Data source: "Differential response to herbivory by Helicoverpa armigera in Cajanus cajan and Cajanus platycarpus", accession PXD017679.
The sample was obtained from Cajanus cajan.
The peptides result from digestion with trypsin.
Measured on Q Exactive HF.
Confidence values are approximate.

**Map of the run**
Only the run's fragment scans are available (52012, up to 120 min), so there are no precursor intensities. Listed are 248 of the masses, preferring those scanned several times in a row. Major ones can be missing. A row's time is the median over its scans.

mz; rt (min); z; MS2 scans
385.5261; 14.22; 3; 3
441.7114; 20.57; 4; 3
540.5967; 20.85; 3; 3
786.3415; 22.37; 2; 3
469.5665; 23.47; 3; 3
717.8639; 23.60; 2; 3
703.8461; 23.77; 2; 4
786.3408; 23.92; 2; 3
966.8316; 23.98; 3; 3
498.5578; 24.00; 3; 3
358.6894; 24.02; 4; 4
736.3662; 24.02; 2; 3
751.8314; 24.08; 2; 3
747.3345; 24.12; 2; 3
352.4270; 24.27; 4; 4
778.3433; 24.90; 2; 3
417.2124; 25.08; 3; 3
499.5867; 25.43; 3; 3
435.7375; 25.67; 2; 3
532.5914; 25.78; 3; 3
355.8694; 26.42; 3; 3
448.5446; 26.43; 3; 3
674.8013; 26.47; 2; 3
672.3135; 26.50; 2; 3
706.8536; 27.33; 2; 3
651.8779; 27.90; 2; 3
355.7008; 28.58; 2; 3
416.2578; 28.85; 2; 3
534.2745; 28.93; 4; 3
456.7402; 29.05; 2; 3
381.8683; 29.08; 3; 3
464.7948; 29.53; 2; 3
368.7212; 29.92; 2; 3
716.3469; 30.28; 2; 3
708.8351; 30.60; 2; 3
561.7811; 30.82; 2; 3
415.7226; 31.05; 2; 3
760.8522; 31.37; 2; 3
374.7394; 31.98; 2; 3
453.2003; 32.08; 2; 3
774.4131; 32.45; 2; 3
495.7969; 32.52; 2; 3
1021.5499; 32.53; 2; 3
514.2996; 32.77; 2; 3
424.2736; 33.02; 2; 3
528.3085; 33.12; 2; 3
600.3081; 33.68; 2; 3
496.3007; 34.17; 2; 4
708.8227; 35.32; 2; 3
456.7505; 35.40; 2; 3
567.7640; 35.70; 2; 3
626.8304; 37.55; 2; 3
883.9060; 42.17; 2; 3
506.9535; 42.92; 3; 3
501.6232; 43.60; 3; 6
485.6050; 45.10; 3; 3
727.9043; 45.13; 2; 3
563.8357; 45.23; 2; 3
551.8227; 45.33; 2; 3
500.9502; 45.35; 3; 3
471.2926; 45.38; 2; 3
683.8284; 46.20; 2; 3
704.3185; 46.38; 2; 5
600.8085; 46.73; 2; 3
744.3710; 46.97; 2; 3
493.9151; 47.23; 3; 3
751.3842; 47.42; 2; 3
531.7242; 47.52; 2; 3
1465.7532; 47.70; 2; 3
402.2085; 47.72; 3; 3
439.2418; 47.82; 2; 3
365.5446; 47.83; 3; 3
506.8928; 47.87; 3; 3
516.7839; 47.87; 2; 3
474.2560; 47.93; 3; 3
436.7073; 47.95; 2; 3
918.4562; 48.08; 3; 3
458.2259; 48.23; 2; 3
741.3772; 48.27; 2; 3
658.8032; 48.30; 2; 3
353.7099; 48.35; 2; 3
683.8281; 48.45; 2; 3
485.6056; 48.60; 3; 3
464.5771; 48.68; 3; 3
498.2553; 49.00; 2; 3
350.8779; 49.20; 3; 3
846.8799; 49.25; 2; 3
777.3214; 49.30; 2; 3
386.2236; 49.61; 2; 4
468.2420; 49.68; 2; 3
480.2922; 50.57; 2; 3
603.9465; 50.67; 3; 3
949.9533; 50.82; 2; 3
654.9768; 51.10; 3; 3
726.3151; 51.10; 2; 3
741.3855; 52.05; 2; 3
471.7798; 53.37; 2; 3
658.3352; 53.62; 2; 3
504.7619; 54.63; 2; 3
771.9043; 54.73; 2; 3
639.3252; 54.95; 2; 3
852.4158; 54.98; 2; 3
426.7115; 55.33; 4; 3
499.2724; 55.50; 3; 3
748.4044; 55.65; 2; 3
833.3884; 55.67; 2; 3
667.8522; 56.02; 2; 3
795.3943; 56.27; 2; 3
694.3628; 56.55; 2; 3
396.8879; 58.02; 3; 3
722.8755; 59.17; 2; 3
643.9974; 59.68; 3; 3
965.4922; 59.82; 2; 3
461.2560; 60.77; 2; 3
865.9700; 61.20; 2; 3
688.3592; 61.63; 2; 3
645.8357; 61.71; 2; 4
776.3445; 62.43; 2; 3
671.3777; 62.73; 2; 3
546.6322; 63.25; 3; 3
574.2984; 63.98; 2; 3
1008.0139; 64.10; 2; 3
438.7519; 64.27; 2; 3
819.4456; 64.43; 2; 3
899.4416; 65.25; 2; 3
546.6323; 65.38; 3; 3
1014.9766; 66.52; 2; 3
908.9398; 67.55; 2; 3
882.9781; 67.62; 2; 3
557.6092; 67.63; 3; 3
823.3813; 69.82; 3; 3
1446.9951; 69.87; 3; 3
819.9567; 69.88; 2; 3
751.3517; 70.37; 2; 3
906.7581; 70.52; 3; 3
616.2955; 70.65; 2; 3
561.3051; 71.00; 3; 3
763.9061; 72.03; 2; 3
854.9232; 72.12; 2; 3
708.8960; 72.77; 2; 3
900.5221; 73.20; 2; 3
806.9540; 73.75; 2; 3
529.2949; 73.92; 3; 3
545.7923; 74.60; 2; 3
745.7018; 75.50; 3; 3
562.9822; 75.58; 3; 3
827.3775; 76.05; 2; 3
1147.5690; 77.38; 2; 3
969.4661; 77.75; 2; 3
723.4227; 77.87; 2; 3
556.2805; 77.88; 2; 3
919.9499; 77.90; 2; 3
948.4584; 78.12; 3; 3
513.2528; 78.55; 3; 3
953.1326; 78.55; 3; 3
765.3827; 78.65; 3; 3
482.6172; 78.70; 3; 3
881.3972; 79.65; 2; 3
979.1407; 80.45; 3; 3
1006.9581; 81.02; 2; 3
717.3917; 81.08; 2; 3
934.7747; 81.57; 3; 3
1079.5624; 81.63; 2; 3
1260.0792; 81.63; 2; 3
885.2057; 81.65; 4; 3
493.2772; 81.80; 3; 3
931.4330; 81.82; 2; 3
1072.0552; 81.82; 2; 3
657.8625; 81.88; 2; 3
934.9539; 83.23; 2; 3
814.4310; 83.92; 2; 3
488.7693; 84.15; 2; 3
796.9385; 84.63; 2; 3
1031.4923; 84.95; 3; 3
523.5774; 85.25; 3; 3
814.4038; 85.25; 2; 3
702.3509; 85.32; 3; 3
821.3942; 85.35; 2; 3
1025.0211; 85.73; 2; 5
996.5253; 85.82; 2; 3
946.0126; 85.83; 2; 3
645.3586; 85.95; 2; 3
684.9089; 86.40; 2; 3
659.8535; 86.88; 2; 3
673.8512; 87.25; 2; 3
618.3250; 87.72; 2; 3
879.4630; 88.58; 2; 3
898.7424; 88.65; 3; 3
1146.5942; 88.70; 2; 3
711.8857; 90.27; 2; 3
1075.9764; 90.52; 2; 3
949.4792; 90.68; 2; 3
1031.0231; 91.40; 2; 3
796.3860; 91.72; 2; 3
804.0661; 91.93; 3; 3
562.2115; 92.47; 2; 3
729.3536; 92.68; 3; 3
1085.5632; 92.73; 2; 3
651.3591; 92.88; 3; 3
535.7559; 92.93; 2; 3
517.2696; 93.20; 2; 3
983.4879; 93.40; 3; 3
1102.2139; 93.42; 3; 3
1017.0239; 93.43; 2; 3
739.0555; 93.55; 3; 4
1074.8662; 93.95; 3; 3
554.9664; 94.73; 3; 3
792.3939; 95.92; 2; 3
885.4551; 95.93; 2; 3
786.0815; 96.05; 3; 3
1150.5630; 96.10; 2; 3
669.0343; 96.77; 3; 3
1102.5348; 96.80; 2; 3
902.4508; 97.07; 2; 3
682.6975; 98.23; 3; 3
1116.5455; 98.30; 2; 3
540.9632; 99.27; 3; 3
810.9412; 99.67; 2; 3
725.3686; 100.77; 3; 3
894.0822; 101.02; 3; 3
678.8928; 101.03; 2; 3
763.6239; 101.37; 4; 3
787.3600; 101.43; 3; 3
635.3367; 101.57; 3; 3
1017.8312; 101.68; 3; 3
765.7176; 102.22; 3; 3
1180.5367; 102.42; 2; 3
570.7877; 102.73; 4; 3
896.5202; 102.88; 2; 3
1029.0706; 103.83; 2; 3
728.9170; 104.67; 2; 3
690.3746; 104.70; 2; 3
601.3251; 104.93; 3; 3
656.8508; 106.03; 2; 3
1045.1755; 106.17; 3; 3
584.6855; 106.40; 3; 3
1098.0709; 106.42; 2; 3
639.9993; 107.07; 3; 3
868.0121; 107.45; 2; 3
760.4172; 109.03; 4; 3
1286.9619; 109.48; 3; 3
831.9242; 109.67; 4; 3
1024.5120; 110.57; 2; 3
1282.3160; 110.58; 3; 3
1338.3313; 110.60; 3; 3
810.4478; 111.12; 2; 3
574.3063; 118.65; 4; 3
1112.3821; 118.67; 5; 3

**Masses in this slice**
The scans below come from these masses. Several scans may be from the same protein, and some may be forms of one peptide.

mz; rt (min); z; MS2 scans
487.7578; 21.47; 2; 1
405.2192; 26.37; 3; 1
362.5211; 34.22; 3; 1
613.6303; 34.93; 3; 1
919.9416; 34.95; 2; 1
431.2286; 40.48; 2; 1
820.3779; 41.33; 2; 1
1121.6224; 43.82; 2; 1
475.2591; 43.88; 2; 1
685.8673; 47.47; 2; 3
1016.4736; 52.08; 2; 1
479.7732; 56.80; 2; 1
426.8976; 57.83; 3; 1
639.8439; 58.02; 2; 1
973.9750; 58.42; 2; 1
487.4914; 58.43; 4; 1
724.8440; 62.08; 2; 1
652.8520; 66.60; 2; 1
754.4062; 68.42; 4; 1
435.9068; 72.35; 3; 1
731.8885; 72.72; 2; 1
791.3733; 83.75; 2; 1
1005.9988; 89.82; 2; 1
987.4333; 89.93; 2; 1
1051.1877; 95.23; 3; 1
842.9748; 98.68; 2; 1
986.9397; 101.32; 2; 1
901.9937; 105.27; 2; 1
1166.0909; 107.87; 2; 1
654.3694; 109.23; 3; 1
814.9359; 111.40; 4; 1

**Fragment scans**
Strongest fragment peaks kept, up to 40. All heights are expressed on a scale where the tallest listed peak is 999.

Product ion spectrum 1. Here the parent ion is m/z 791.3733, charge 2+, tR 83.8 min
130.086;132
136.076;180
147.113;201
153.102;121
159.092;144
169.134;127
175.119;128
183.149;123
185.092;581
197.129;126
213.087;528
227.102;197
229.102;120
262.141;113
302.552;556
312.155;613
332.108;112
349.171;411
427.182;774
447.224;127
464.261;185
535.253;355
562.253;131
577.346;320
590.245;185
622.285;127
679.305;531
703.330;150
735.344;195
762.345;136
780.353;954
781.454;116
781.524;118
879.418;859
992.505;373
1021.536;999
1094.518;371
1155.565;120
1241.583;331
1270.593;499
Assignment: DPVDYIVTGSWSDK, 99%
From: phosphoserine transaminase (KK1_021611, A0A151TLR1)
Fragment assignments:
m/z 147.113: y1 +K
m/z 262.141: y2 +D
m/z 349.171: y3 +S
m/z 535.253: y4 +W
m/z 622.285: y5 +S
m/z 679.305: y6 +G
m/z 780.353: y7 +T
m/z 879.418: y8 +V
m/z 992.505: y9 +I
m/z 1155.565: y10 +Y
m/z 1270.593: y11 +D
m/z 213.087: b2 +DP
m/z 312.155: b3 +V
m/z 427.182: b4 +D
m/z 590.245: b5 +Y
m/z 703.330: b6 +I
m/z 130.086: y1-NH3
m/z 762.345: y7-H2O
m/z 185.092: a2
m/z 562.253: a5
m/z 169.134: internal PV-CO
m/z 197.129: internal PV
m/z 136.076: imm. Y
m/z 159.092: imm. W

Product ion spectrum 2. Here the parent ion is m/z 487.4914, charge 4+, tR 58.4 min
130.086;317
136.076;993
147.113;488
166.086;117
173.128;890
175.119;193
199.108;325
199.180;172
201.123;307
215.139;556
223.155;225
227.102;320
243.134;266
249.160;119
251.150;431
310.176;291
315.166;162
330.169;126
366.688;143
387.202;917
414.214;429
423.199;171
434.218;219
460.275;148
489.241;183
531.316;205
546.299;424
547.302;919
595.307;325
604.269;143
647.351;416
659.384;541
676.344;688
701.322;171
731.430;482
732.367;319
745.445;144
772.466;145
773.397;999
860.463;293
Assignment: YLHIC(cam)ANETIHGVEYK, 90%
From: phosphoserine transaminase (KK1_021611, A0A151TLR1)
Fragment assignments:
m/z 147.113: y1 +K
m/z 310.176: y2 +Y
m/z 595.307: y5 +GVE
m/z 732.367: y6 +H
m/z 366.688: y6²⁺
m/z 414.214: b3 +YLH
m/z 130.086: y1-NH3
m/z 249.160: a2
m/z 423.199: internal HGVE
m/z 136.076: imm. Y

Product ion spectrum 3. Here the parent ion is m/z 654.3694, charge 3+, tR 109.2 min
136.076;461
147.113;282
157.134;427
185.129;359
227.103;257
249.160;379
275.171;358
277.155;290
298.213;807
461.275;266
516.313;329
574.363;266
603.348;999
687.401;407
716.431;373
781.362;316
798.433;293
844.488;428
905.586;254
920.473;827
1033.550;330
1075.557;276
Assignment: ALLYIIAQC(cam)AGAISGAGLAK, 98%
From: Aquaporin PIP2-7 (KK1_038317, A0A151RD92)
Fragment assignments:
m/z 147.113: y1 +K
m/z 516.313: y6
m/z 603.348: y7 +S
m/z 716.431: y8 +I
m/z 844.488: y10 +GA
m/z 1075.557: y12 +C(cam)A
m/z 185.129: b2 +AL
m/z 298.213: b3 +L
m/z 461.275: b4 +Y
m/z 574.363: b5 +I
m/z 157.134: a2
m/z 249.160: internal LY-CO
m/z 277.155: internal LY
m/z 136.076: imm. Y

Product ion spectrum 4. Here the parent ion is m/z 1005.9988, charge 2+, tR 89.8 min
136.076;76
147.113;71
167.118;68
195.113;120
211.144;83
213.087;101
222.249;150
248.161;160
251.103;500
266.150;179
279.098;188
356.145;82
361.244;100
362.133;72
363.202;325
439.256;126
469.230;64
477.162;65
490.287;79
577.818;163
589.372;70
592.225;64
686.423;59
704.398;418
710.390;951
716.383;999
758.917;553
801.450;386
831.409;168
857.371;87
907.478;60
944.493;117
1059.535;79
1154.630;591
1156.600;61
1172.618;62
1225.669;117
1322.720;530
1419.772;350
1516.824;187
Assignment: DYTDPPPAPLIDPEELTK, 99%
From: Aquaporin PIP2-7 (KK1_038317, A0A151RD92)
Fragment assignments:
m/z 147.113: y1 +K
m/z 248.161: y2 +T
m/z 361.244: y3 +L
m/z 490.287: y4 +E
m/z 716.383: y6 +PE
m/z 831.409: y7 +D
m/z 944.493: y8 +I
m/z 1154.630: y10 +PL
m/z 577.818: y10²⁺
m/z 1225.669: y11 +A
m/z 1322.720: y12 +P
m/z 1419.772: y13 +P
m/z 710.390: y13²⁺
m/z 1516.824: y14 +P
m/z 758.917: y14²⁺
m/z 279.098: b2 +DY
m/z 592.225: b5 +TDP
m/z 857.371: b8 +PPA
m/z 362.133: b3-H2O
m/z 477.162: b4-H2O
m/z 251.103: a2
m/z 167.118: internal PP-CO
m/z 195.113: internal PP
m/z 211.144: internal PL
m/z 213.087: internal DP
m/z 266.150: internal PPA
m/z 356.145: internal PEE
m/z 363.202: internal PPPA
m/z 439.256: internal PLID
m/z 469.230: internal PEEL
m/z 589.372: internal PPAPLI
m/z 136.076: imm. Y

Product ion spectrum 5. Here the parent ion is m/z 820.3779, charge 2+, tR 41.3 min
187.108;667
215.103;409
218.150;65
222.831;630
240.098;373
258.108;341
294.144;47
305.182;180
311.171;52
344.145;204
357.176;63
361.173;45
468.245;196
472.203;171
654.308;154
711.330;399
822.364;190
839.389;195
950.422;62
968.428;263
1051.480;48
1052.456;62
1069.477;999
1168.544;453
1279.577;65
Assignment: DVEQVTEQGGEYSAK, 99%
From: Aquaporin PIP2-7 (KK1_038317, A0A151RD92)
Fragment assignments:
m/z 218.150: y2 +AK
m/z 305.182: y3 +S
m/z 468.245: y4 +Y
m/z 654.308: y6 +GE
m/z 711.330: y7 +G
m/z 839.389: y8 +Q
m/z 968.428: y9 +E
m/z 1069.477: y10 +T
m/z 1168.544: y11 +V
m/z 215.103: b2 +DV
m/z 344.145: b3 +E
m/z 472.203: b4 +Q
m/z 822.364: y8-NH3
m/z 950.422: y9-H2O
m/z 1052.456: y10-NH3
m/z 1279.577: y12-NH3
m/z 187.108: a2
m/z 240.098: internal EQ-H2O
m/z 258.108: internal EQ
m/z 357.176: internal VEQ

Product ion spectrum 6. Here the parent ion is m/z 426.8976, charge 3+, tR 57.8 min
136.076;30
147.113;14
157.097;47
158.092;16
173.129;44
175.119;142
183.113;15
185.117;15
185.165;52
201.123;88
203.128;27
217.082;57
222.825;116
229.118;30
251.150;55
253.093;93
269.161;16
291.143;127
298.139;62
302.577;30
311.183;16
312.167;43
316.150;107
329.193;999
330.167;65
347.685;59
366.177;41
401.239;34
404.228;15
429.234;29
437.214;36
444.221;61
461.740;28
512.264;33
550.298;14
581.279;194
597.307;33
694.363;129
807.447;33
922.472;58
Assignment: GVVTDIIHDPGR, 99%
From: a variant or close relative of 60S ribosomal protein L8-3 (KK1_037190, A0A151RFR8)
Fragment assignments:
m/z 175.119: y1 +R
m/z 329.193: y3 +PG
m/z 444.221: y4 +D
m/z 581.279: y5 +H
m/z 291.143: y5²⁺
m/z 694.363: y6 +I
m/z 347.685: y6²⁺
m/z 807.447: y7 +I
m/z 404.228: y7²⁺
m/z 922.472: y8 +D
m/z 461.740: y8²⁺
m/z 512.264: y9²⁺ +T
m/z 157.097: b2 +GV
m/z 158.092: y1-NH3
m/z 311.183: y3-H2O
m/z 312.167: y3-NH3
m/z 173.129: internal VT-CO
m/z 183.113: internal VT-H2O
m/z 201.123: internal VT
m/z 217.082: internal TD
m/z 229.118: internal DI
m/z 251.150: internal IH
m/z 253.093: internal HD
m/z 298.139: internal VTD-H2O
m/z 316.150: internal VTD
m/z 330.167: internal TDI
m/z 366.177: internal IHD
m/z 429.234: internal VTDI

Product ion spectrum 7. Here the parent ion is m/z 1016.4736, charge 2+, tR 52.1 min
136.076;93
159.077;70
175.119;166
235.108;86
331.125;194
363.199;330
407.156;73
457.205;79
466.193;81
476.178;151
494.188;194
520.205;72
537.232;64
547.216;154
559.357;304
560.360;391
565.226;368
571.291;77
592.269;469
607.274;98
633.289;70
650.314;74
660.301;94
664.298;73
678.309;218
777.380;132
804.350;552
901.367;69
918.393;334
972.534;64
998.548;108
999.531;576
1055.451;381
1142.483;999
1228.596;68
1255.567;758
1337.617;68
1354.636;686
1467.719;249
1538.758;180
Assignment: ASGDYAIVISHNPDNDTSR, 99%
From: 60S ribosomal protein L8-3 (KK1_037190, A0A151RFR8)
Fragment assignments:
m/z 175.119: y1 +R
m/z 363.199: y3 +TS
m/z 592.269: y5 +ND
m/z 804.350: y7 +PD
m/z 918.393: y8 +N
m/z 1055.451: y9 +H
m/z 1142.483: y10 +S
m/z 1255.567: y11 +I
m/z 1354.636: y12 +V
m/z 1467.719: y13 +I
m/z 1538.758: y14 +A
m/z 159.077: b2 +AS
m/z 331.125: b4 +GD
m/z 494.188: b5 +Y
m/z 565.226: b6 +A
m/z 678.309: b7 +I
m/z 777.380: b8 +V
m/z 1228.596: b12
m/z 901.367: y8-NH3
m/z 1337.617: y12-NH3
m/z 476.178: b5-H2O
m/z 547.216: b6-H2O
m/z 660.301: b7-H2O
m/z 466.193: a5
m/z 537.232: a6
m/z 650.314: a7
m/z 235.108: internal YA
m/z 407.156: internal GDYA
m/z 136.076: imm. Y

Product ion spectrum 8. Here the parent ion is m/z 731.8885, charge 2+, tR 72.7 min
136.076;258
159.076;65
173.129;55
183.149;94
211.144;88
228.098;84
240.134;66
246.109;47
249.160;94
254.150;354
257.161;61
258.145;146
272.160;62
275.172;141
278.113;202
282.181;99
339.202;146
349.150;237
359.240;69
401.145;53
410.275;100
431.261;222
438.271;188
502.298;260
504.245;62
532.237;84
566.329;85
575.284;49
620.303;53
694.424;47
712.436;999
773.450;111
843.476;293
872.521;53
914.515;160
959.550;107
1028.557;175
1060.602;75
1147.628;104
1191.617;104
Assignment: ASIYNAMPLAGVQK, 99%
From: phosphoserine transaminase (KK1_021611, A0A151TLR1)
Fragment assignments:
m/z 275.172: y2 +QK
m/z 431.261: y4 +GV
m/z 502.298: y5 +A
m/z 712.436: y7 +PL
m/z 843.476: y8 +M
m/z 914.515: y9 +A
m/z 1028.557: y10 +N
m/z 1191.617: y11 +Y
m/z 159.076: b2 +AS
m/z 272.160: b3 +I
m/z 620.303: b6 +YNA
m/z 257.161: y2-H2O
m/z 258.145: y2-NH3
m/z 254.150: b3-H2O
m/z 532.237: b5-NH3
m/z 183.149: internal PL-CO
m/z 211.144: internal PL
m/z 278.113: internal YN
m/z 282.181: internal PLA
m/z 339.202: internal PLAG
m/z 349.150: internal YNA
m/z 438.271: internal PLAGV
m/z 566.329: internal PLAGVQ
m/z 136.076: imm. Y

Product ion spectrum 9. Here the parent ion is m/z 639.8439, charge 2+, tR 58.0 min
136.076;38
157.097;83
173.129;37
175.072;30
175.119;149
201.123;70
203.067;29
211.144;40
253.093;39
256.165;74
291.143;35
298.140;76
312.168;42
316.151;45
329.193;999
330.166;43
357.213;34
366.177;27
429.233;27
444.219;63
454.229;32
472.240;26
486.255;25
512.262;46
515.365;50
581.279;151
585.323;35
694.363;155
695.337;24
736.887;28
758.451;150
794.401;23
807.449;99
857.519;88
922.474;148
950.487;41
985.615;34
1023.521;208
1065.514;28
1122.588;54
Same neutral mass as scan 6, in a different charge state and at about the same time. The peaks in common include scan 6's y1, y3, y4, y5, y6, y7, y8 and y9²⁺.
Assignment: GVVTDIIHDPGR, 99%
From: a variant or close relative of 60S ribosomal protein L8-3 (KK1_037190, A0A151RFR8)
Fragment assignments:
m/z 175.119: y1 +R
m/z 329.193: y3 +PG
m/z 444.219: y4 +D
m/z 581.279: y5 +H
m/z 694.363: y6 +I
m/z 807.449: y7 +I
m/z 922.474: y8 +D
m/z 1023.521: y9 +T
m/z 512.262: y9²⁺
m/z 1122.588: y10 +V
m/z 157.097: b2 +GV
m/z 256.165: b3 +V
m/z 357.213: b4 +T
m/z 472.240: b5 +D
m/z 585.323: b6 +I
m/z 950.487: b9 +IHD
m/z 312.168: y3-NH3
m/z 454.229: b5-H2O
m/z 173.129: internal VT-CO
m/z 201.123: internal VT
m/z 253.093: internal HD
m/z 298.140: internal VTD-H2O
m/z 316.151: internal VTD
m/z 330.166: internal TDI
m/z 366.177: internal IHD
m/z 429.233: internal VTDI

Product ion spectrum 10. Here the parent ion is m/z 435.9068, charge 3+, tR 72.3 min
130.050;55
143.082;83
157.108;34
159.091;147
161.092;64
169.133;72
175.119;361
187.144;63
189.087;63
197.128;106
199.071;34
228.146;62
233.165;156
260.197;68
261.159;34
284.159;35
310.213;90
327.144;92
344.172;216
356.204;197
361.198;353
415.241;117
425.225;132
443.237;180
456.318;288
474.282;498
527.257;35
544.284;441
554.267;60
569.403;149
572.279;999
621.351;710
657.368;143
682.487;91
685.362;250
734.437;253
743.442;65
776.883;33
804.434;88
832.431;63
Assignment: RAQSELFIWR, 99%
From: phosphoserine transaminase (KK1_021611, A0A151TLR1)
Fragment assignments:
m/z 175.119: y1 +R
m/z 361.198: y2 +W
m/z 474.282: y3 +I
m/z 621.351: y4 +F
m/z 734.437: y5 +L
m/z 228.146: b2 +RA
m/z 356.204: b3 +Q
m/z 443.237: b4 +S
m/z 572.279: b5 +E
m/z 685.362: b6 +L
m/z 832.431: b7 +F
m/z 157.108: y1-H2O
m/z 344.172: y2-NH3
m/z 425.225: b4-H2O
m/z 554.267: b5-H2O
m/z 415.241: a4
m/z 544.284: a5
m/z 657.368: a6
m/z 804.434: a7
m/z 233.165: internal LF-CO
m/z 261.159: internal LF
m/z 159.091: imm. W

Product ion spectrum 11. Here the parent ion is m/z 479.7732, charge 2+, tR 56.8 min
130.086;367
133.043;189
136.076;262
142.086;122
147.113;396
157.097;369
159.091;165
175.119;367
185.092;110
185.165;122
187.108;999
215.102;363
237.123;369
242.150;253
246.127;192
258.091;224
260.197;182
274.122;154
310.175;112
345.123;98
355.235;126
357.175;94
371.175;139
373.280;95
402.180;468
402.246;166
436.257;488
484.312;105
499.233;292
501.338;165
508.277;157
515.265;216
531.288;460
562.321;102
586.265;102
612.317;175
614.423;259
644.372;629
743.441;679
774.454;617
Assignment: SPC(cam)IQIIK, 99%
From: 60S ribosomal protein L18a (KK1_017441, A0A151T783)
Fragment assignments:
m/z 147.113: y1 +K
m/z 260.197: y2 +I
m/z 373.280: y3 +I
m/z 501.338: y4 +Q
m/z 614.423: y5 +I
m/z 774.454: y6 +C(cam)
m/z 436.257: y7²⁺ +P
m/z 185.092: b2 +SP
m/z 345.123: b3 +C(cam)
m/z 586.265: b5 +IQ
m/z 130.086: y1-NH3
m/z 484.312: y4-NH3
m/z 157.097: a2
m/z 355.235: internal IQI
m/z 371.175: internal PC(cam)I
m/z 402.180: internal C(cam)IQ
m/z 499.233: internal PC(cam)IQ
m/z 515.265: internal C(cam)IQI
m/z 612.317: internal PC(cam)IQI
m/z 133.043: imm. C(cam)

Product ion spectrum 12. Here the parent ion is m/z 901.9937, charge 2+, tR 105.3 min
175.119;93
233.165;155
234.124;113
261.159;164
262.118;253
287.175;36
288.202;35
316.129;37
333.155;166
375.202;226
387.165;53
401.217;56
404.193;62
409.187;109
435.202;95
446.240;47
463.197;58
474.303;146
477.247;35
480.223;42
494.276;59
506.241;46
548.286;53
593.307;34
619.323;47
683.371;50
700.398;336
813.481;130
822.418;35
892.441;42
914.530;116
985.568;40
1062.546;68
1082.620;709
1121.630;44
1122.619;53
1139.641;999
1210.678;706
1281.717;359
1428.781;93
Assignment: LFNFAAGPATLPESVLR, 99%
From: phosphoserine transaminase (KK1_021611, A0A151TLR1)
Fragment assignments:
m/z 175.119: y1 +R
m/z 288.202: y2 +L
m/z 474.303: y4 +SV
m/z 700.398: y6 +PE
m/z 813.481: y7 +L
m/z 914.530: y8 +T
m/z 985.568: y9 +A
m/z 1082.620: y10 +P
m/z 1139.641: y11 +G
m/z 1210.678: y12 +A
m/z 1281.717: y13 +A
m/z 1428.781: y14 +F
m/z 261.159: b2 +LF
m/z 375.202: b3 +N
m/z 593.307: b5 +FA
m/z 683.371: y6-NH3
m/z 1121.630: y11-H2O
m/z 1122.619: y11-NH3
m/z 233.165: a2
m/z 234.124: internal FN-CO
m/z 262.118: internal FN
m/z 333.155: internal NFA
m/z 404.193: internal NFAA
m/z 409.187: internal FNF
m/z 480.223: internal FNFA

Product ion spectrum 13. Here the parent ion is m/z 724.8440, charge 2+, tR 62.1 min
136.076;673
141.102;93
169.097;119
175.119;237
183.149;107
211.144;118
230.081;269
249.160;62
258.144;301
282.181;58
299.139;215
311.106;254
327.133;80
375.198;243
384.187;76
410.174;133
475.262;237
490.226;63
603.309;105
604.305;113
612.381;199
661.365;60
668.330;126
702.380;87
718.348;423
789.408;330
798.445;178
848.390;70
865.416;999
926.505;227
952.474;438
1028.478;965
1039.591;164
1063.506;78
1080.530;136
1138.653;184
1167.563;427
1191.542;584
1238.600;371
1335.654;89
Assignment: SGIYYFNETQAR, 99%
From: peptide-methionine (S)-S-oxide reductase (KK1_031783, A0A151RVP8)
Fragment assignments:
m/z 175.119: y1 +R
m/z 475.262: y4 +TQA
m/z 604.305: y5 +E
m/z 718.348: y6 +N
m/z 865.416: y7 +F
m/z 1028.478: y8 +Y
m/z 1191.542: y9 +Y
m/z 258.144: b3 +SGI
m/z 848.390: y7-NH3
m/z 299.139: internal YY-CO
m/z 327.133: internal YY
m/z 136.076: imm. Y
Apparently also in the isolation window: YM(ox)VIQGEPGAVIR (2+, m/z 724.88): b2 311.106, b3 410.174, y6 612.381, y8 798.445, y9 926.505, y10 1039.591, y11 1138.653

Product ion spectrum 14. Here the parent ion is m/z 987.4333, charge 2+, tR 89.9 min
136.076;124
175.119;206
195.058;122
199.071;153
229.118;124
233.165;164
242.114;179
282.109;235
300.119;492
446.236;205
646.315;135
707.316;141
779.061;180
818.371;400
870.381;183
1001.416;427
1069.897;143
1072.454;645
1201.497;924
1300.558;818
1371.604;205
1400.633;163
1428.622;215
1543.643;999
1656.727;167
Assignment: DTTLN(deam)GAVEAMYNEMASR, 90%
From: 60S ribosomal protein L18a (KK1_017441, A0A151T783)
Fragment assignments:
m/z 175.119: y1 +R
m/z 707.316: y6
m/z 870.381: y7 +Y
m/z 1001.416: y8 +M
m/z 1072.454: y9 +A
m/z 1201.497: y10 +E
m/z 1300.558: y11 +V
m/z 1371.604: y12 +A
m/z 1428.622: y13 +G
m/z 1543.643: y14 +N(deam)
m/z 1656.727: y15 +L
m/z 199.071: b2-H2O
m/z 300.119: b3-H2O
m/z 229.118: internal LN(deam)
m/z 136.076: imm. Y

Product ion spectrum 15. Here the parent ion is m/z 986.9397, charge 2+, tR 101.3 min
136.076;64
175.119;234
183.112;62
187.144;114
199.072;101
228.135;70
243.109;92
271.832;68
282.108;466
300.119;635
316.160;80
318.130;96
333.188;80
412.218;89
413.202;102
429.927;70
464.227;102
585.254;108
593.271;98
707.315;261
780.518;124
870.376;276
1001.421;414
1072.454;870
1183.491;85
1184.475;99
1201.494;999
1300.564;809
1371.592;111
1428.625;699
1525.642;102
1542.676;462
Against scan 14, this peptide measures about 0.99 Da lighter. Recurring here: that scan's y6, y7, y8, y9, y10, y11, y12 and y13. Shifted by that mass: that scan's y14 to 1542.676.
Assignment: DTTLNGAVEAMYNEMASR, 99%
From: 60S ribosomal protein L18a (KK1_017441, A0A151T783)
Fragment assignments:
m/z 175.119: y1 +R
m/z 333.188: y3 +AS
m/z 464.227: y4 +M
m/z 593.271: y5 +E
m/z 707.315: y6 +N
m/z 870.376: y7 +Y
m/z 1001.421: y8 +M
m/z 1072.454: y9 +A
m/z 1201.494: y10 +E
m/z 1300.564: y11 +V
m/z 1371.592: y12 +A
m/z 1428.625: y13 +G
m/z 1542.676: y14 +N
m/z 318.130: b3 +DTT
m/z 316.160: y3-NH3
m/z 1183.491: y10-H2O
m/z 1184.475: y10-NH3
m/z 1525.642: y14-NH3
m/z 199.072: b2-H2O
m/z 300.119: b3-H2O
m/z 413.202: b4-H2O
m/z 585.254: b6-NH3
m/z 228.135: internal LN
m/z 243.109: internal NGA
m/z 136.076: imm. Y

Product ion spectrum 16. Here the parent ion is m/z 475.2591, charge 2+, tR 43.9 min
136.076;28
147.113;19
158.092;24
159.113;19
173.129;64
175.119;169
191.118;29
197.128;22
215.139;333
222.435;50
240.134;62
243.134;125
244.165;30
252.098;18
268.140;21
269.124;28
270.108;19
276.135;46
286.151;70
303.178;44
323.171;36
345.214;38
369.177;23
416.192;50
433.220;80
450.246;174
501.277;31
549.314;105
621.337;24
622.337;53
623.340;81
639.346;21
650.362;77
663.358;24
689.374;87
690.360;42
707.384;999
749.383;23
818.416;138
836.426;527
Assignment: IEGTVFQR, 99%
From: folate gamma-glutamyl hydrolase (KK1_026759, A0A151S947)
Fragment assignments:
m/z 175.119: y1 +R
m/z 303.178: y2 +Q
m/z 450.246: y3 +F
m/z 549.314: y4 +V
m/z 650.362: y5 +T
m/z 707.384: y6 +G
m/z 836.426: y7 +E
m/z 243.134: b2 +IE
m/z 158.092: y1-NH3
m/z 286.151: y2-NH3
m/z 433.220: y3-NH3
m/z 689.374: y6-H2O
m/z 690.360: y6-NH3
m/z 818.416: y7-H2O
m/z 215.139: a2
m/z 276.135: internal FQ

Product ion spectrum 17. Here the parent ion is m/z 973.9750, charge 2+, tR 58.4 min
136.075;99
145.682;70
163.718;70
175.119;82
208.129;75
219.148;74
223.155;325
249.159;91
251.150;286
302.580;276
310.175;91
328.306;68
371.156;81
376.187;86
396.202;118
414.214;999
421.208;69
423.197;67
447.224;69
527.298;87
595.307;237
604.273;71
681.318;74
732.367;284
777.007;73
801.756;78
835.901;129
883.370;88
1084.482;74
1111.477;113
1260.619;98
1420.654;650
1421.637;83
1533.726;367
Same neutral mass as scan 2, at another charge and at about the same time. Shared peaks include scan 2's b3, y2, y5 and y6.
Assignment: YLHIC(cam)ANETIHGVEYK, 90%
From: phosphoserine transaminase (KK1_021611, A0A151TLR1)
Fragment assignments:
m/z 310.175: y2 +YK
m/z 595.307: y5 +GVE
m/z 732.367: y6 +H
m/z 1260.619: y11
m/z 1420.654: y12 +C(cam)
m/z 1533.726: y13 +I
m/z 835.901: y14²⁺ +H
m/z 414.214: b3 +YLH
m/z 527.298: b4 +I
m/z 421.208: y3-H2O
m/z 396.202: b3-H2O
m/z 1084.482: b9-H2O
m/z 249.159: a2
m/z 223.155: internal LH-CO
m/z 251.150: internal LH
m/z 423.197: internal HGVE
m/z 136.075: imm. Y

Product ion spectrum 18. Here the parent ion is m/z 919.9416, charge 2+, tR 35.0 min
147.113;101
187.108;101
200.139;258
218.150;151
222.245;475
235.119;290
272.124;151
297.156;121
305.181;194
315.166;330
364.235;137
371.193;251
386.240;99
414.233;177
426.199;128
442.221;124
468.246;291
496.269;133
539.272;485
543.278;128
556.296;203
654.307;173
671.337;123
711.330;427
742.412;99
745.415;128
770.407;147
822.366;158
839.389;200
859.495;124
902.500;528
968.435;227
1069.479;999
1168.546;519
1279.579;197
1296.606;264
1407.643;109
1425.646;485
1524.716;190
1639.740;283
Compared with scan 5, this peptide measures about 199.13 Da heavier. Recurring here: that scan's y3, y4, y6, y7, y8, y9, y10 and y11. Moved by the same mass: that scan's b2 to 414.233 (b4 here), b3 to 543.278 (b5 here), b4 to 671.337 (b6 here).
Assignment: AKDVEQVTEQGGEYSAK, 99%
From: Aquaporin PIP2-7 (KK1_038317, A0A151RD92)
Fragment assignments:
m/z 147.113: y1 +K
m/z 218.150: y2 +A
m/z 305.181: y3 +S
m/z 468.246: y4 +Y
m/z 654.307: y6 +GE
m/z 711.330: y7 +G
m/z 839.389: y8 +Q
m/z 968.435: y9 +E
m/z 1069.479: y10 +T
m/z 1168.546: y11 +V
m/z 1296.606: y12 +Q
m/z 1425.646: y13 +E
m/z 1524.716: y14 +V
m/z 1639.740: y15 +D
m/z 200.139: b2 +AK
m/z 315.166: b3 +D
m/z 414.233: b4 +V
m/z 543.278: b5 +E
m/z 671.337: b6 +Q
m/z 770.407: b7 +V
m/z 822.366: y8-NH3
m/z 1279.579: y12-NH3
m/z 1407.643: y13-H2O
m/z 297.156: b3-H2O
m/z 386.240: a4
m/z 742.412: a7

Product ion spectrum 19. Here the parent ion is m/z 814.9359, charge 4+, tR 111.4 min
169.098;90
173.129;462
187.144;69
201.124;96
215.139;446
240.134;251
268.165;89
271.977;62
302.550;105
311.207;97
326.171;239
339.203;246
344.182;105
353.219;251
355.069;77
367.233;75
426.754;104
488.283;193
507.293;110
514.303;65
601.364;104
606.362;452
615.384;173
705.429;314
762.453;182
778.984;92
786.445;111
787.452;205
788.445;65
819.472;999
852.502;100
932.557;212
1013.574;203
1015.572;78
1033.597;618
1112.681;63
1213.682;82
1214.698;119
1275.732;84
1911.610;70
Assignment: no reliable match

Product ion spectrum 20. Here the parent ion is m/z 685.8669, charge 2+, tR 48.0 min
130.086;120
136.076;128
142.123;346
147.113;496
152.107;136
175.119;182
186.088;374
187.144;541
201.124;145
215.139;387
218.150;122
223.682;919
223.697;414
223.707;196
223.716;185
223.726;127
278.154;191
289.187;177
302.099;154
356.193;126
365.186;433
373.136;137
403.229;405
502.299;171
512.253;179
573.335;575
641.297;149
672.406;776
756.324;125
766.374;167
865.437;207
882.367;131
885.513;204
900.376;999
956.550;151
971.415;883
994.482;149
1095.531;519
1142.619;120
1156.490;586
Assignment: no peptide assigned

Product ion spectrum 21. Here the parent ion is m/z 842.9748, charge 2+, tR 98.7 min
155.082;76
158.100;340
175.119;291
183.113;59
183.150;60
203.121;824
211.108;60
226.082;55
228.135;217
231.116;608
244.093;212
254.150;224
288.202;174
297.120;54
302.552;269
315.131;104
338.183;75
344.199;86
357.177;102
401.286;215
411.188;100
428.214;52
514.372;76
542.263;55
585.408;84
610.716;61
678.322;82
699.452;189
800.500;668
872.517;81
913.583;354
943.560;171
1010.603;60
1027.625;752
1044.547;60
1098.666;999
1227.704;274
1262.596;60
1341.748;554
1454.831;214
Assignment: MVLNEANLTNAILLR, 99%
From: Thylakoid lumenal protein TL20.3, chloroplastic (KK1_013519, A0A151TJM5)
Fragment assignments:
m/z 175.119: y1 +R
m/z 288.202: y2 +L
m/z 401.286: y3 +L
m/z 514.372: y4 +I
m/z 585.408: y5 +A
m/z 699.452: y6 +N
m/z 800.500: y7 +T
m/z 913.583: y8 +L
m/z 1027.625: y9 +N
m/z 1098.666: y10 +A
m/z 1227.704: y11 +E
m/z 1341.748: y12 +N
m/z 1454.831: y13 +L
m/z 231.116: b2 +MV
m/z 344.199: b3 +L
m/z 1010.603: y9-NH3
m/z 203.121: a2
m/z 226.082: internal NE-H2O
m/z 228.135: internal LN
m/z 244.093: internal NE
m/z 297.120: internal NEA-H2O
m/z 315.131: internal NEA
m/z 357.177: internal LNE
m/z 428.214: internal LNEA

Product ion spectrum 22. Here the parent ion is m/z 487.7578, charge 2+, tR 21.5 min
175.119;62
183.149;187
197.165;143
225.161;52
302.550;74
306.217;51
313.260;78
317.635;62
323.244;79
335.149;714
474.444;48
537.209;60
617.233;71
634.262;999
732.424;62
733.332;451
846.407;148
Assignment: KIVPSDC(cam)R, 99%
From: 60S ribosomal protein L8-3 (KK1_037190, A0A151RFR8)
Fragment assignments:
m/z 175.119: y1 +R
m/z 335.149: y2 +C(cam)
m/z 537.209: y4 +SD
m/z 634.262: y5 +P
m/z 317.635: y5²⁺
m/z 733.332: y6 +V
m/z 846.407: y7 +I
m/z 617.233: y5-NH3
m/z 225.161: b2-NH3
m/z 323.244: b3-H2O
m/z 313.260: a3

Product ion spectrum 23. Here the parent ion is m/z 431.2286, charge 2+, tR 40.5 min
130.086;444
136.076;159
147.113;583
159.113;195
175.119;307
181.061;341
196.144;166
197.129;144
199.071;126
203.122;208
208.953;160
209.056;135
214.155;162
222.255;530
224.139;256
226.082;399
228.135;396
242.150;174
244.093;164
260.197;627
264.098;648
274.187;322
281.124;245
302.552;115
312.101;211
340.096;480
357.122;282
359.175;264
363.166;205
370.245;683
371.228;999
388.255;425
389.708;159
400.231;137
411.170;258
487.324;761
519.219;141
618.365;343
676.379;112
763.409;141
Assignment: ENMVQLK, 99%
From: phosphoserine transaminase (KK1_021611, A0A151TLR1)
Fragment assignments:
m/z 147.113: y1 +K
m/z 260.197: y2 +L
m/z 388.255: y3 +Q
m/z 487.324: y4 +V
m/z 618.365: y5 +M
m/z 244.093: b2 +EN
m/z 130.086: y1-NH3
m/z 370.245: y3-H2O
m/z 371.228: y3-NH3
m/z 226.082: b2-H2O
m/z 357.122: b3-H2O
m/z 359.175: internal MVQ

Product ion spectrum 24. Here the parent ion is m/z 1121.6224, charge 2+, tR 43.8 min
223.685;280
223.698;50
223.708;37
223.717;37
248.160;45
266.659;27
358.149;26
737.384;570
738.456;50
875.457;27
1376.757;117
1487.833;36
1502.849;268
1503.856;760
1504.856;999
Assignment: unassigned

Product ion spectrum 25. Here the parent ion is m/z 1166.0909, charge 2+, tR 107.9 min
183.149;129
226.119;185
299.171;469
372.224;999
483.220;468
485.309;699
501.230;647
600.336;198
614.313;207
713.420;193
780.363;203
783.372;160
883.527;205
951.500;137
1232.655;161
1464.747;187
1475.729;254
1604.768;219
Assignment: SDLGGAIIEGADFSDAVLDLPQK, 99%
From: Thylakoid lumenal protein TL20.3, chloroplastic (KK1_013519, A0A151TJM5)
Fragment assignments:
m/z 372.224: y3 +PQK
m/z 485.309: y4 +L
m/z 600.336: y5 +D
m/z 713.420: y6 +L
m/z 883.527: y8 +AV
m/z 1232.655: y11 +FSD
m/z 1475.729: y14 +GAD
m/z 1604.768: y15 +E
m/z 951.500: y18²⁺ +AII
m/z 501.230: b6
m/z 614.313: b7 +I
m/z 483.220: b6-H2O
m/z 226.119: internal PQ
m/z 299.171: internal LGGA

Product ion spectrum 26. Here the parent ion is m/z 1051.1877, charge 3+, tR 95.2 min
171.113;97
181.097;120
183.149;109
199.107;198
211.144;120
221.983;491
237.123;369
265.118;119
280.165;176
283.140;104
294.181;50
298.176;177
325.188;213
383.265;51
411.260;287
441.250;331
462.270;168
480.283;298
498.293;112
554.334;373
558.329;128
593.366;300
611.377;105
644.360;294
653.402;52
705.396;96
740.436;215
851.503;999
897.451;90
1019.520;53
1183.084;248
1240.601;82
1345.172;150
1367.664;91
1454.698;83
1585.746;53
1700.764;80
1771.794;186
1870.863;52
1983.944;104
Assignment: TYPTPLNPNAVLVADMSSNFC(cam)SKPVDVSK, 90%
From: phosphoserine transaminase (KK1_021611, A0A151TLR1)
Fragment assignments:
m/z 644.360: y6
m/z 1019.520: y9 +C(cam)SK
m/z 1367.664: y12 +SNF
m/z 1454.698: y13 +S
m/z 1585.746: y14 +M
m/z 1700.764: y15 +D
m/z 1771.794: y16 +A
m/z 1870.863: y17 +V
m/z 1983.944: y18 +L
m/z 1183.084: y22²⁺
m/z 1345.172: y25²⁺ +PLN
m/z 265.118: b2 +TY
m/z 237.123: a2
m/z 283.140: internal PNA
m/z 325.188: internal PLN
m/z 383.265: internal AVLV

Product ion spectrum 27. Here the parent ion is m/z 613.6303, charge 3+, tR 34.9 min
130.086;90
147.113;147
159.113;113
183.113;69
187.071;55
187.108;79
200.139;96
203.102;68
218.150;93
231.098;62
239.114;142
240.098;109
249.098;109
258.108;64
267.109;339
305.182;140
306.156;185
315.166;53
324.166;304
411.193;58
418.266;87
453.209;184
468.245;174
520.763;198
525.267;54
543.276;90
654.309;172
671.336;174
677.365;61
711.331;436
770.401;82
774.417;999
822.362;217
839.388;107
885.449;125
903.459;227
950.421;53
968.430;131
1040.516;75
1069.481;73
Same neutral mass as scan 18, at another charge and at about the same time. The peaks in common include scan 18's y2, y3, y4, y6, y7, y8, y9 and y10.
Assignment: AKDVEQVTEQGGEYSAK, 99%
From: Aquaporin PIP2-7 (KK1_038317, A0A151RD92)
Fragment assignments:
m/z 147.113: y1 +K
m/z 218.150: y2 +A
m/z 305.182: y3 +S
m/z 468.245: y4 +Y
m/z 654.309: y6 +GE
m/z 711.331: y7 +G
m/z 839.388: y8 +Q
m/z 968.430: y9 +E
m/z 1069.481: y10 +T
m/z 200.139: b2 +AK
m/z 315.166: b3 +D
m/z 543.276: b5 +VE
m/z 671.336: b6 +Q
m/z 770.401: b7 +V
m/z 130.086: y1-NH3
m/z 822.362: y8-NH3
m/z 411.193: y8-H2O²⁺
m/z 950.421: y9-H2O
m/z 183.113: b2-NH3
m/z 525.267: b5-H2O
m/z 187.071: internal GE
m/z 203.102: internal TE-CO
m/z 231.098: internal TE
m/z 240.098: internal EQ-H2O
m/z 258.108: internal EQ

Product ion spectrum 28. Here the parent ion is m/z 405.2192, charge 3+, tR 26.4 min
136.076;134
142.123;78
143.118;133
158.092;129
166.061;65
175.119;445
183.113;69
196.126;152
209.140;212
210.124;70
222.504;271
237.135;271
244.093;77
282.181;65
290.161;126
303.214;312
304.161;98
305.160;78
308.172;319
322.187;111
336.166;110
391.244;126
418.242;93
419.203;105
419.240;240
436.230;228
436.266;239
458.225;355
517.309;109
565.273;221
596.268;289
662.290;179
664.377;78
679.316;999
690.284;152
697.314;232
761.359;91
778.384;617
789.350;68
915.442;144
Assignment: KAVHVNENFR, 99%
From: Thylakoid lumenal protein TL20.3, chloroplastic (KK1_013519, A0A151TJM5)
Fragment assignments:
m/z 175.119: y1 +R
m/z 322.187: y2 +F
m/z 436.230: y3 +N
m/z 565.273: y4 +E
m/z 679.316: y5 +N
m/z 778.384: y6 +V
m/z 915.442: y7 +H
m/z 458.225: y7²⁺
m/z 436.266: b4
m/z 158.092: y1-NH3
m/z 305.160: y2-NH3
m/z 419.203: y3-NH3
m/z 662.290: y5-NH3
m/z 761.359: y6-NH3
m/z 183.113: b2-NH3
m/z 282.181: b3-NH3
m/z 419.240: b4-NH3
m/z 210.124: b4-NH3²⁺
m/z 209.140: internal VH-CO
m/z 237.135: internal VH
m/z 244.093: internal NE
m/z 308.172: internal AVH

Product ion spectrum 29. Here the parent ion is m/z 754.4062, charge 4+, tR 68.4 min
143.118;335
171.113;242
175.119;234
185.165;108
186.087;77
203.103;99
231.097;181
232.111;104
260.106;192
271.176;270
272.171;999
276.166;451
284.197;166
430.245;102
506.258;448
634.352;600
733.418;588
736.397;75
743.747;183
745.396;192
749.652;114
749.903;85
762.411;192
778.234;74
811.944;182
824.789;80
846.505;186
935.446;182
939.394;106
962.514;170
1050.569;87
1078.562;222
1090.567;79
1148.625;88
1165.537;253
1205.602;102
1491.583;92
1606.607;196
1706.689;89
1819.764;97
Assignment: no peptide assigned

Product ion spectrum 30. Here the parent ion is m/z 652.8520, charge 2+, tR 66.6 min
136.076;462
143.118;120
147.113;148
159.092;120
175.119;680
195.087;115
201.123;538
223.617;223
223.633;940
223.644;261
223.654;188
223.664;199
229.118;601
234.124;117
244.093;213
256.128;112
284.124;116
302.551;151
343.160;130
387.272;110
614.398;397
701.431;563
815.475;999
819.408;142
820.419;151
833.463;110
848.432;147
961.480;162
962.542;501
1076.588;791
Assignment: VENFNSGGLLVR, 99%
From: S1 motif domain-containing protein (KK1_019851, A0A151U8U5)
Fragment assignments:
m/z 175.119: y1 +R
m/z 387.272: y3 +LV
m/z 614.398: y6 +GGL
m/z 701.431: y7 +S
m/z 815.475: y8 +N
m/z 962.542: y9 +F
m/z 1076.588: y10 +N
m/z 229.118: b2 +VE
m/z 343.160: b3 +N
m/z 201.123: a2
m/z 244.093: internal EN

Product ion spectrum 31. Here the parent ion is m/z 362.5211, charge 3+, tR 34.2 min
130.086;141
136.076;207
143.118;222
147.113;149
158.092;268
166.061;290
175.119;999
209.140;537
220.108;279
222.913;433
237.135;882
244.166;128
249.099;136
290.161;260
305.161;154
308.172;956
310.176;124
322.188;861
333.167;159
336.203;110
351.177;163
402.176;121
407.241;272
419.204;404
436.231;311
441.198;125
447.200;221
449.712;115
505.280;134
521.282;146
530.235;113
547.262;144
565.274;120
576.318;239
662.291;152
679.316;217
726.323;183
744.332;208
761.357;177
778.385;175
Relative to scan 28, this peptide measures about 128.09 Da lighter. Recurring here: that scan's y1, y2, y3, y4, y5 and y6. Shifted by that mass: that scan's b4 to 308.172 (b3 here).
Assignment: AVHVNENFR, 99%
From: Thylakoid lumenal protein TL20.3, chloroplastic (KK1_013519, A0A151TJM5)
Fragment assignments:
m/z 175.119: y1 +R
m/z 322.188: y2 +F
m/z 436.231: y3 +N
m/z 565.274: y4 +E
m/z 679.316: y5 +N
m/z 778.385: y6 +V
m/z 308.172: b3 +AVH
m/z 407.241: b4 +V
m/z 521.282: b5 +N
m/z 158.092: y1-NH3
m/z 305.161: y2-NH3
m/z 419.204: y3-NH3
m/z 547.262: y4-H2O
m/z 662.291: y5-NH3
m/z 761.357: y6-NH3
m/z 449.712: y7-NH3²⁺
m/z 290.161: b3-H2O
m/z 143.118: a2
m/z 209.140: internal VH-CO
m/z 237.135: internal VH
m/z 336.203: internal VHV
m/z 351.177: internal HVN

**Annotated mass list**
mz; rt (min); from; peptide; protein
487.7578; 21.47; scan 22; KIVPSDC(cam)R; 60S ribosomal protein L8-3 (A0A151RFR8)
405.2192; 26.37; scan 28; KAVHVNENFR; Thylakoid lumenal protein TL20.3, chloroplastic (A0A151TJM5)
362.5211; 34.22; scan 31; AVHVNENFR; Thylakoid lumenal protein TL20.3, chloroplastic (A0A151TJM5)
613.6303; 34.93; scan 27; AKDVEQVTEQGGEYSAK; Aquaporin PIP2-7 (A0A151RD92)
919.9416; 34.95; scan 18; AKDVEQVTEQGGEYSAK; Aquaporin PIP2-7 (A0A151RD92)
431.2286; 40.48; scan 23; ENMVQLK; phosphoserine transaminase (A0A151TLR1)
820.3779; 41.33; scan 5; DVEQVTEQGGEYSAK; Aquaporin PIP2-7 (A0A151RD92)
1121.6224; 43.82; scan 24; unassigned; -
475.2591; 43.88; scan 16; IEGTVFQR; folate gamma-glutamyl hydrolase (A0A151S947)
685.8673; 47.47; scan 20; unassigned; -
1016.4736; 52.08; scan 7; ASGDYAIVISHNPDNDTSR; 60S ribosomal protein L8-3 (A0A151RFR8)
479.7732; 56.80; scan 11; SPC(cam)IQIIK; 60S ribosomal protein L18a (A0A151T783)
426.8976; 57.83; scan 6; GVVTDIIHDPGR; a variant or close relative of 60S ribosomal protein L8-3 (A0A151RFR8)
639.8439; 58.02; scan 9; GVVTDIIHDPGR; a variant or close relative of 60S ribosomal protein L8-3 (A0A151RFR8)
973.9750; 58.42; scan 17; YLHIC(cam)ANETIHGVEYK; phosphoserine transaminase (A0A151TLR1)
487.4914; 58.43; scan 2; YLHIC(cam)ANETIHGVEYK; phosphoserine transaminase (A0A151TLR1)
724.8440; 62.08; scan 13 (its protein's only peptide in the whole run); SGIYYFNETQAR; peptide-methionine (S)-S-oxide reductase (A0A151RVP8) (rests on one peptide)
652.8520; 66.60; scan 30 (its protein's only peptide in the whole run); VENFNSGGLLVR; S1 motif domain-containing protein (A0A151U8U5) (rests on one peptide)
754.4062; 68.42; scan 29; unassigned; -
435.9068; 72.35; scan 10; RAQSELFIWR; phosphoserine transaminase (A0A151TLR1)
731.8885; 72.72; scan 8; ASIYNAMPLAGVQK; phosphoserine transaminase (A0A151TLR1)
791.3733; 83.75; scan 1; DPVDYIVTGSWSDK; phosphoserine transaminase (A0A151TLR1)
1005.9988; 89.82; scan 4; DYTDPPPAPLIDPEELTK; Aquaporin PIP2-7 (A0A151RD92)
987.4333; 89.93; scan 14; DTTLN(deam)GAVEAMYNEMASR; 60S ribosomal protein L18a (A0A151T783)
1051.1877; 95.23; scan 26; TYPTPLNPNAVLVADMSSNFC(cam)SKPVDVSK; phosphoserine transaminase (A0A151TLR1)
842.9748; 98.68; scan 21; MVLNEANLTNAILLR; Thylakoid lumenal protein TL20.3, chloroplastic (A0A151TJM5)
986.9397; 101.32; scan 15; DTTLNGAVEAMYNEMASR; 60S ribosomal protein L18a (A0A151T783)
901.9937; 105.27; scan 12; LFNFAAGPATLPESVLR; phosphoserine transaminase (A0A151TLR1)
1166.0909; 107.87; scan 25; SDLGGAIIEGADFSDAVLDLPQK; Thylakoid lumenal protein TL20.3, chloroplastic (A0A151TJM5)
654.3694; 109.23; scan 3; ALLYIIAQC(cam)AGAISGAGLAK; Aquaporin PIP2-7 (A0A151RD92)
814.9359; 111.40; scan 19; unassigned; -

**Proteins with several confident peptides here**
- Scans 1, 2, 8, 10, 12, 17, 23 and 26: 7 peptides of phosphoserine transaminase (KK1_021611, A0A151TLR1). These scans cover residues 63-89, 152-165, 181-225, 306-312 and 322-335 of its 348 residues.
- Scans 3, 4, 5, 18 and 27: 4 peptides of Aquaporin PIP2-7 (KK1_038317, A0A151RD92). These scans cover residues 2-36 and 128-147 of its 288 residues.
- Scans 6, 7, 9 and 22: 3 peptides of 60S ribosomal protein L8-3 (KK1_037190, A0A151RFR8) or of its close relatives.
- Scans 11, 14 and 15: 2 peptides of 60S ribosomal protein L18a (KK1_017441, A0A151T783). These scans cover residues 70-87 and 92-99 of its 150 residues.
- Scans 21, 25, 28 and 31: 4 peptides of Thylakoid lumenal protein TL20.3, chloroplastic (KK1_013519, A0A151TJM5). These scans cover residues 104-113, 160-174 and 180-202 of its 266 residues.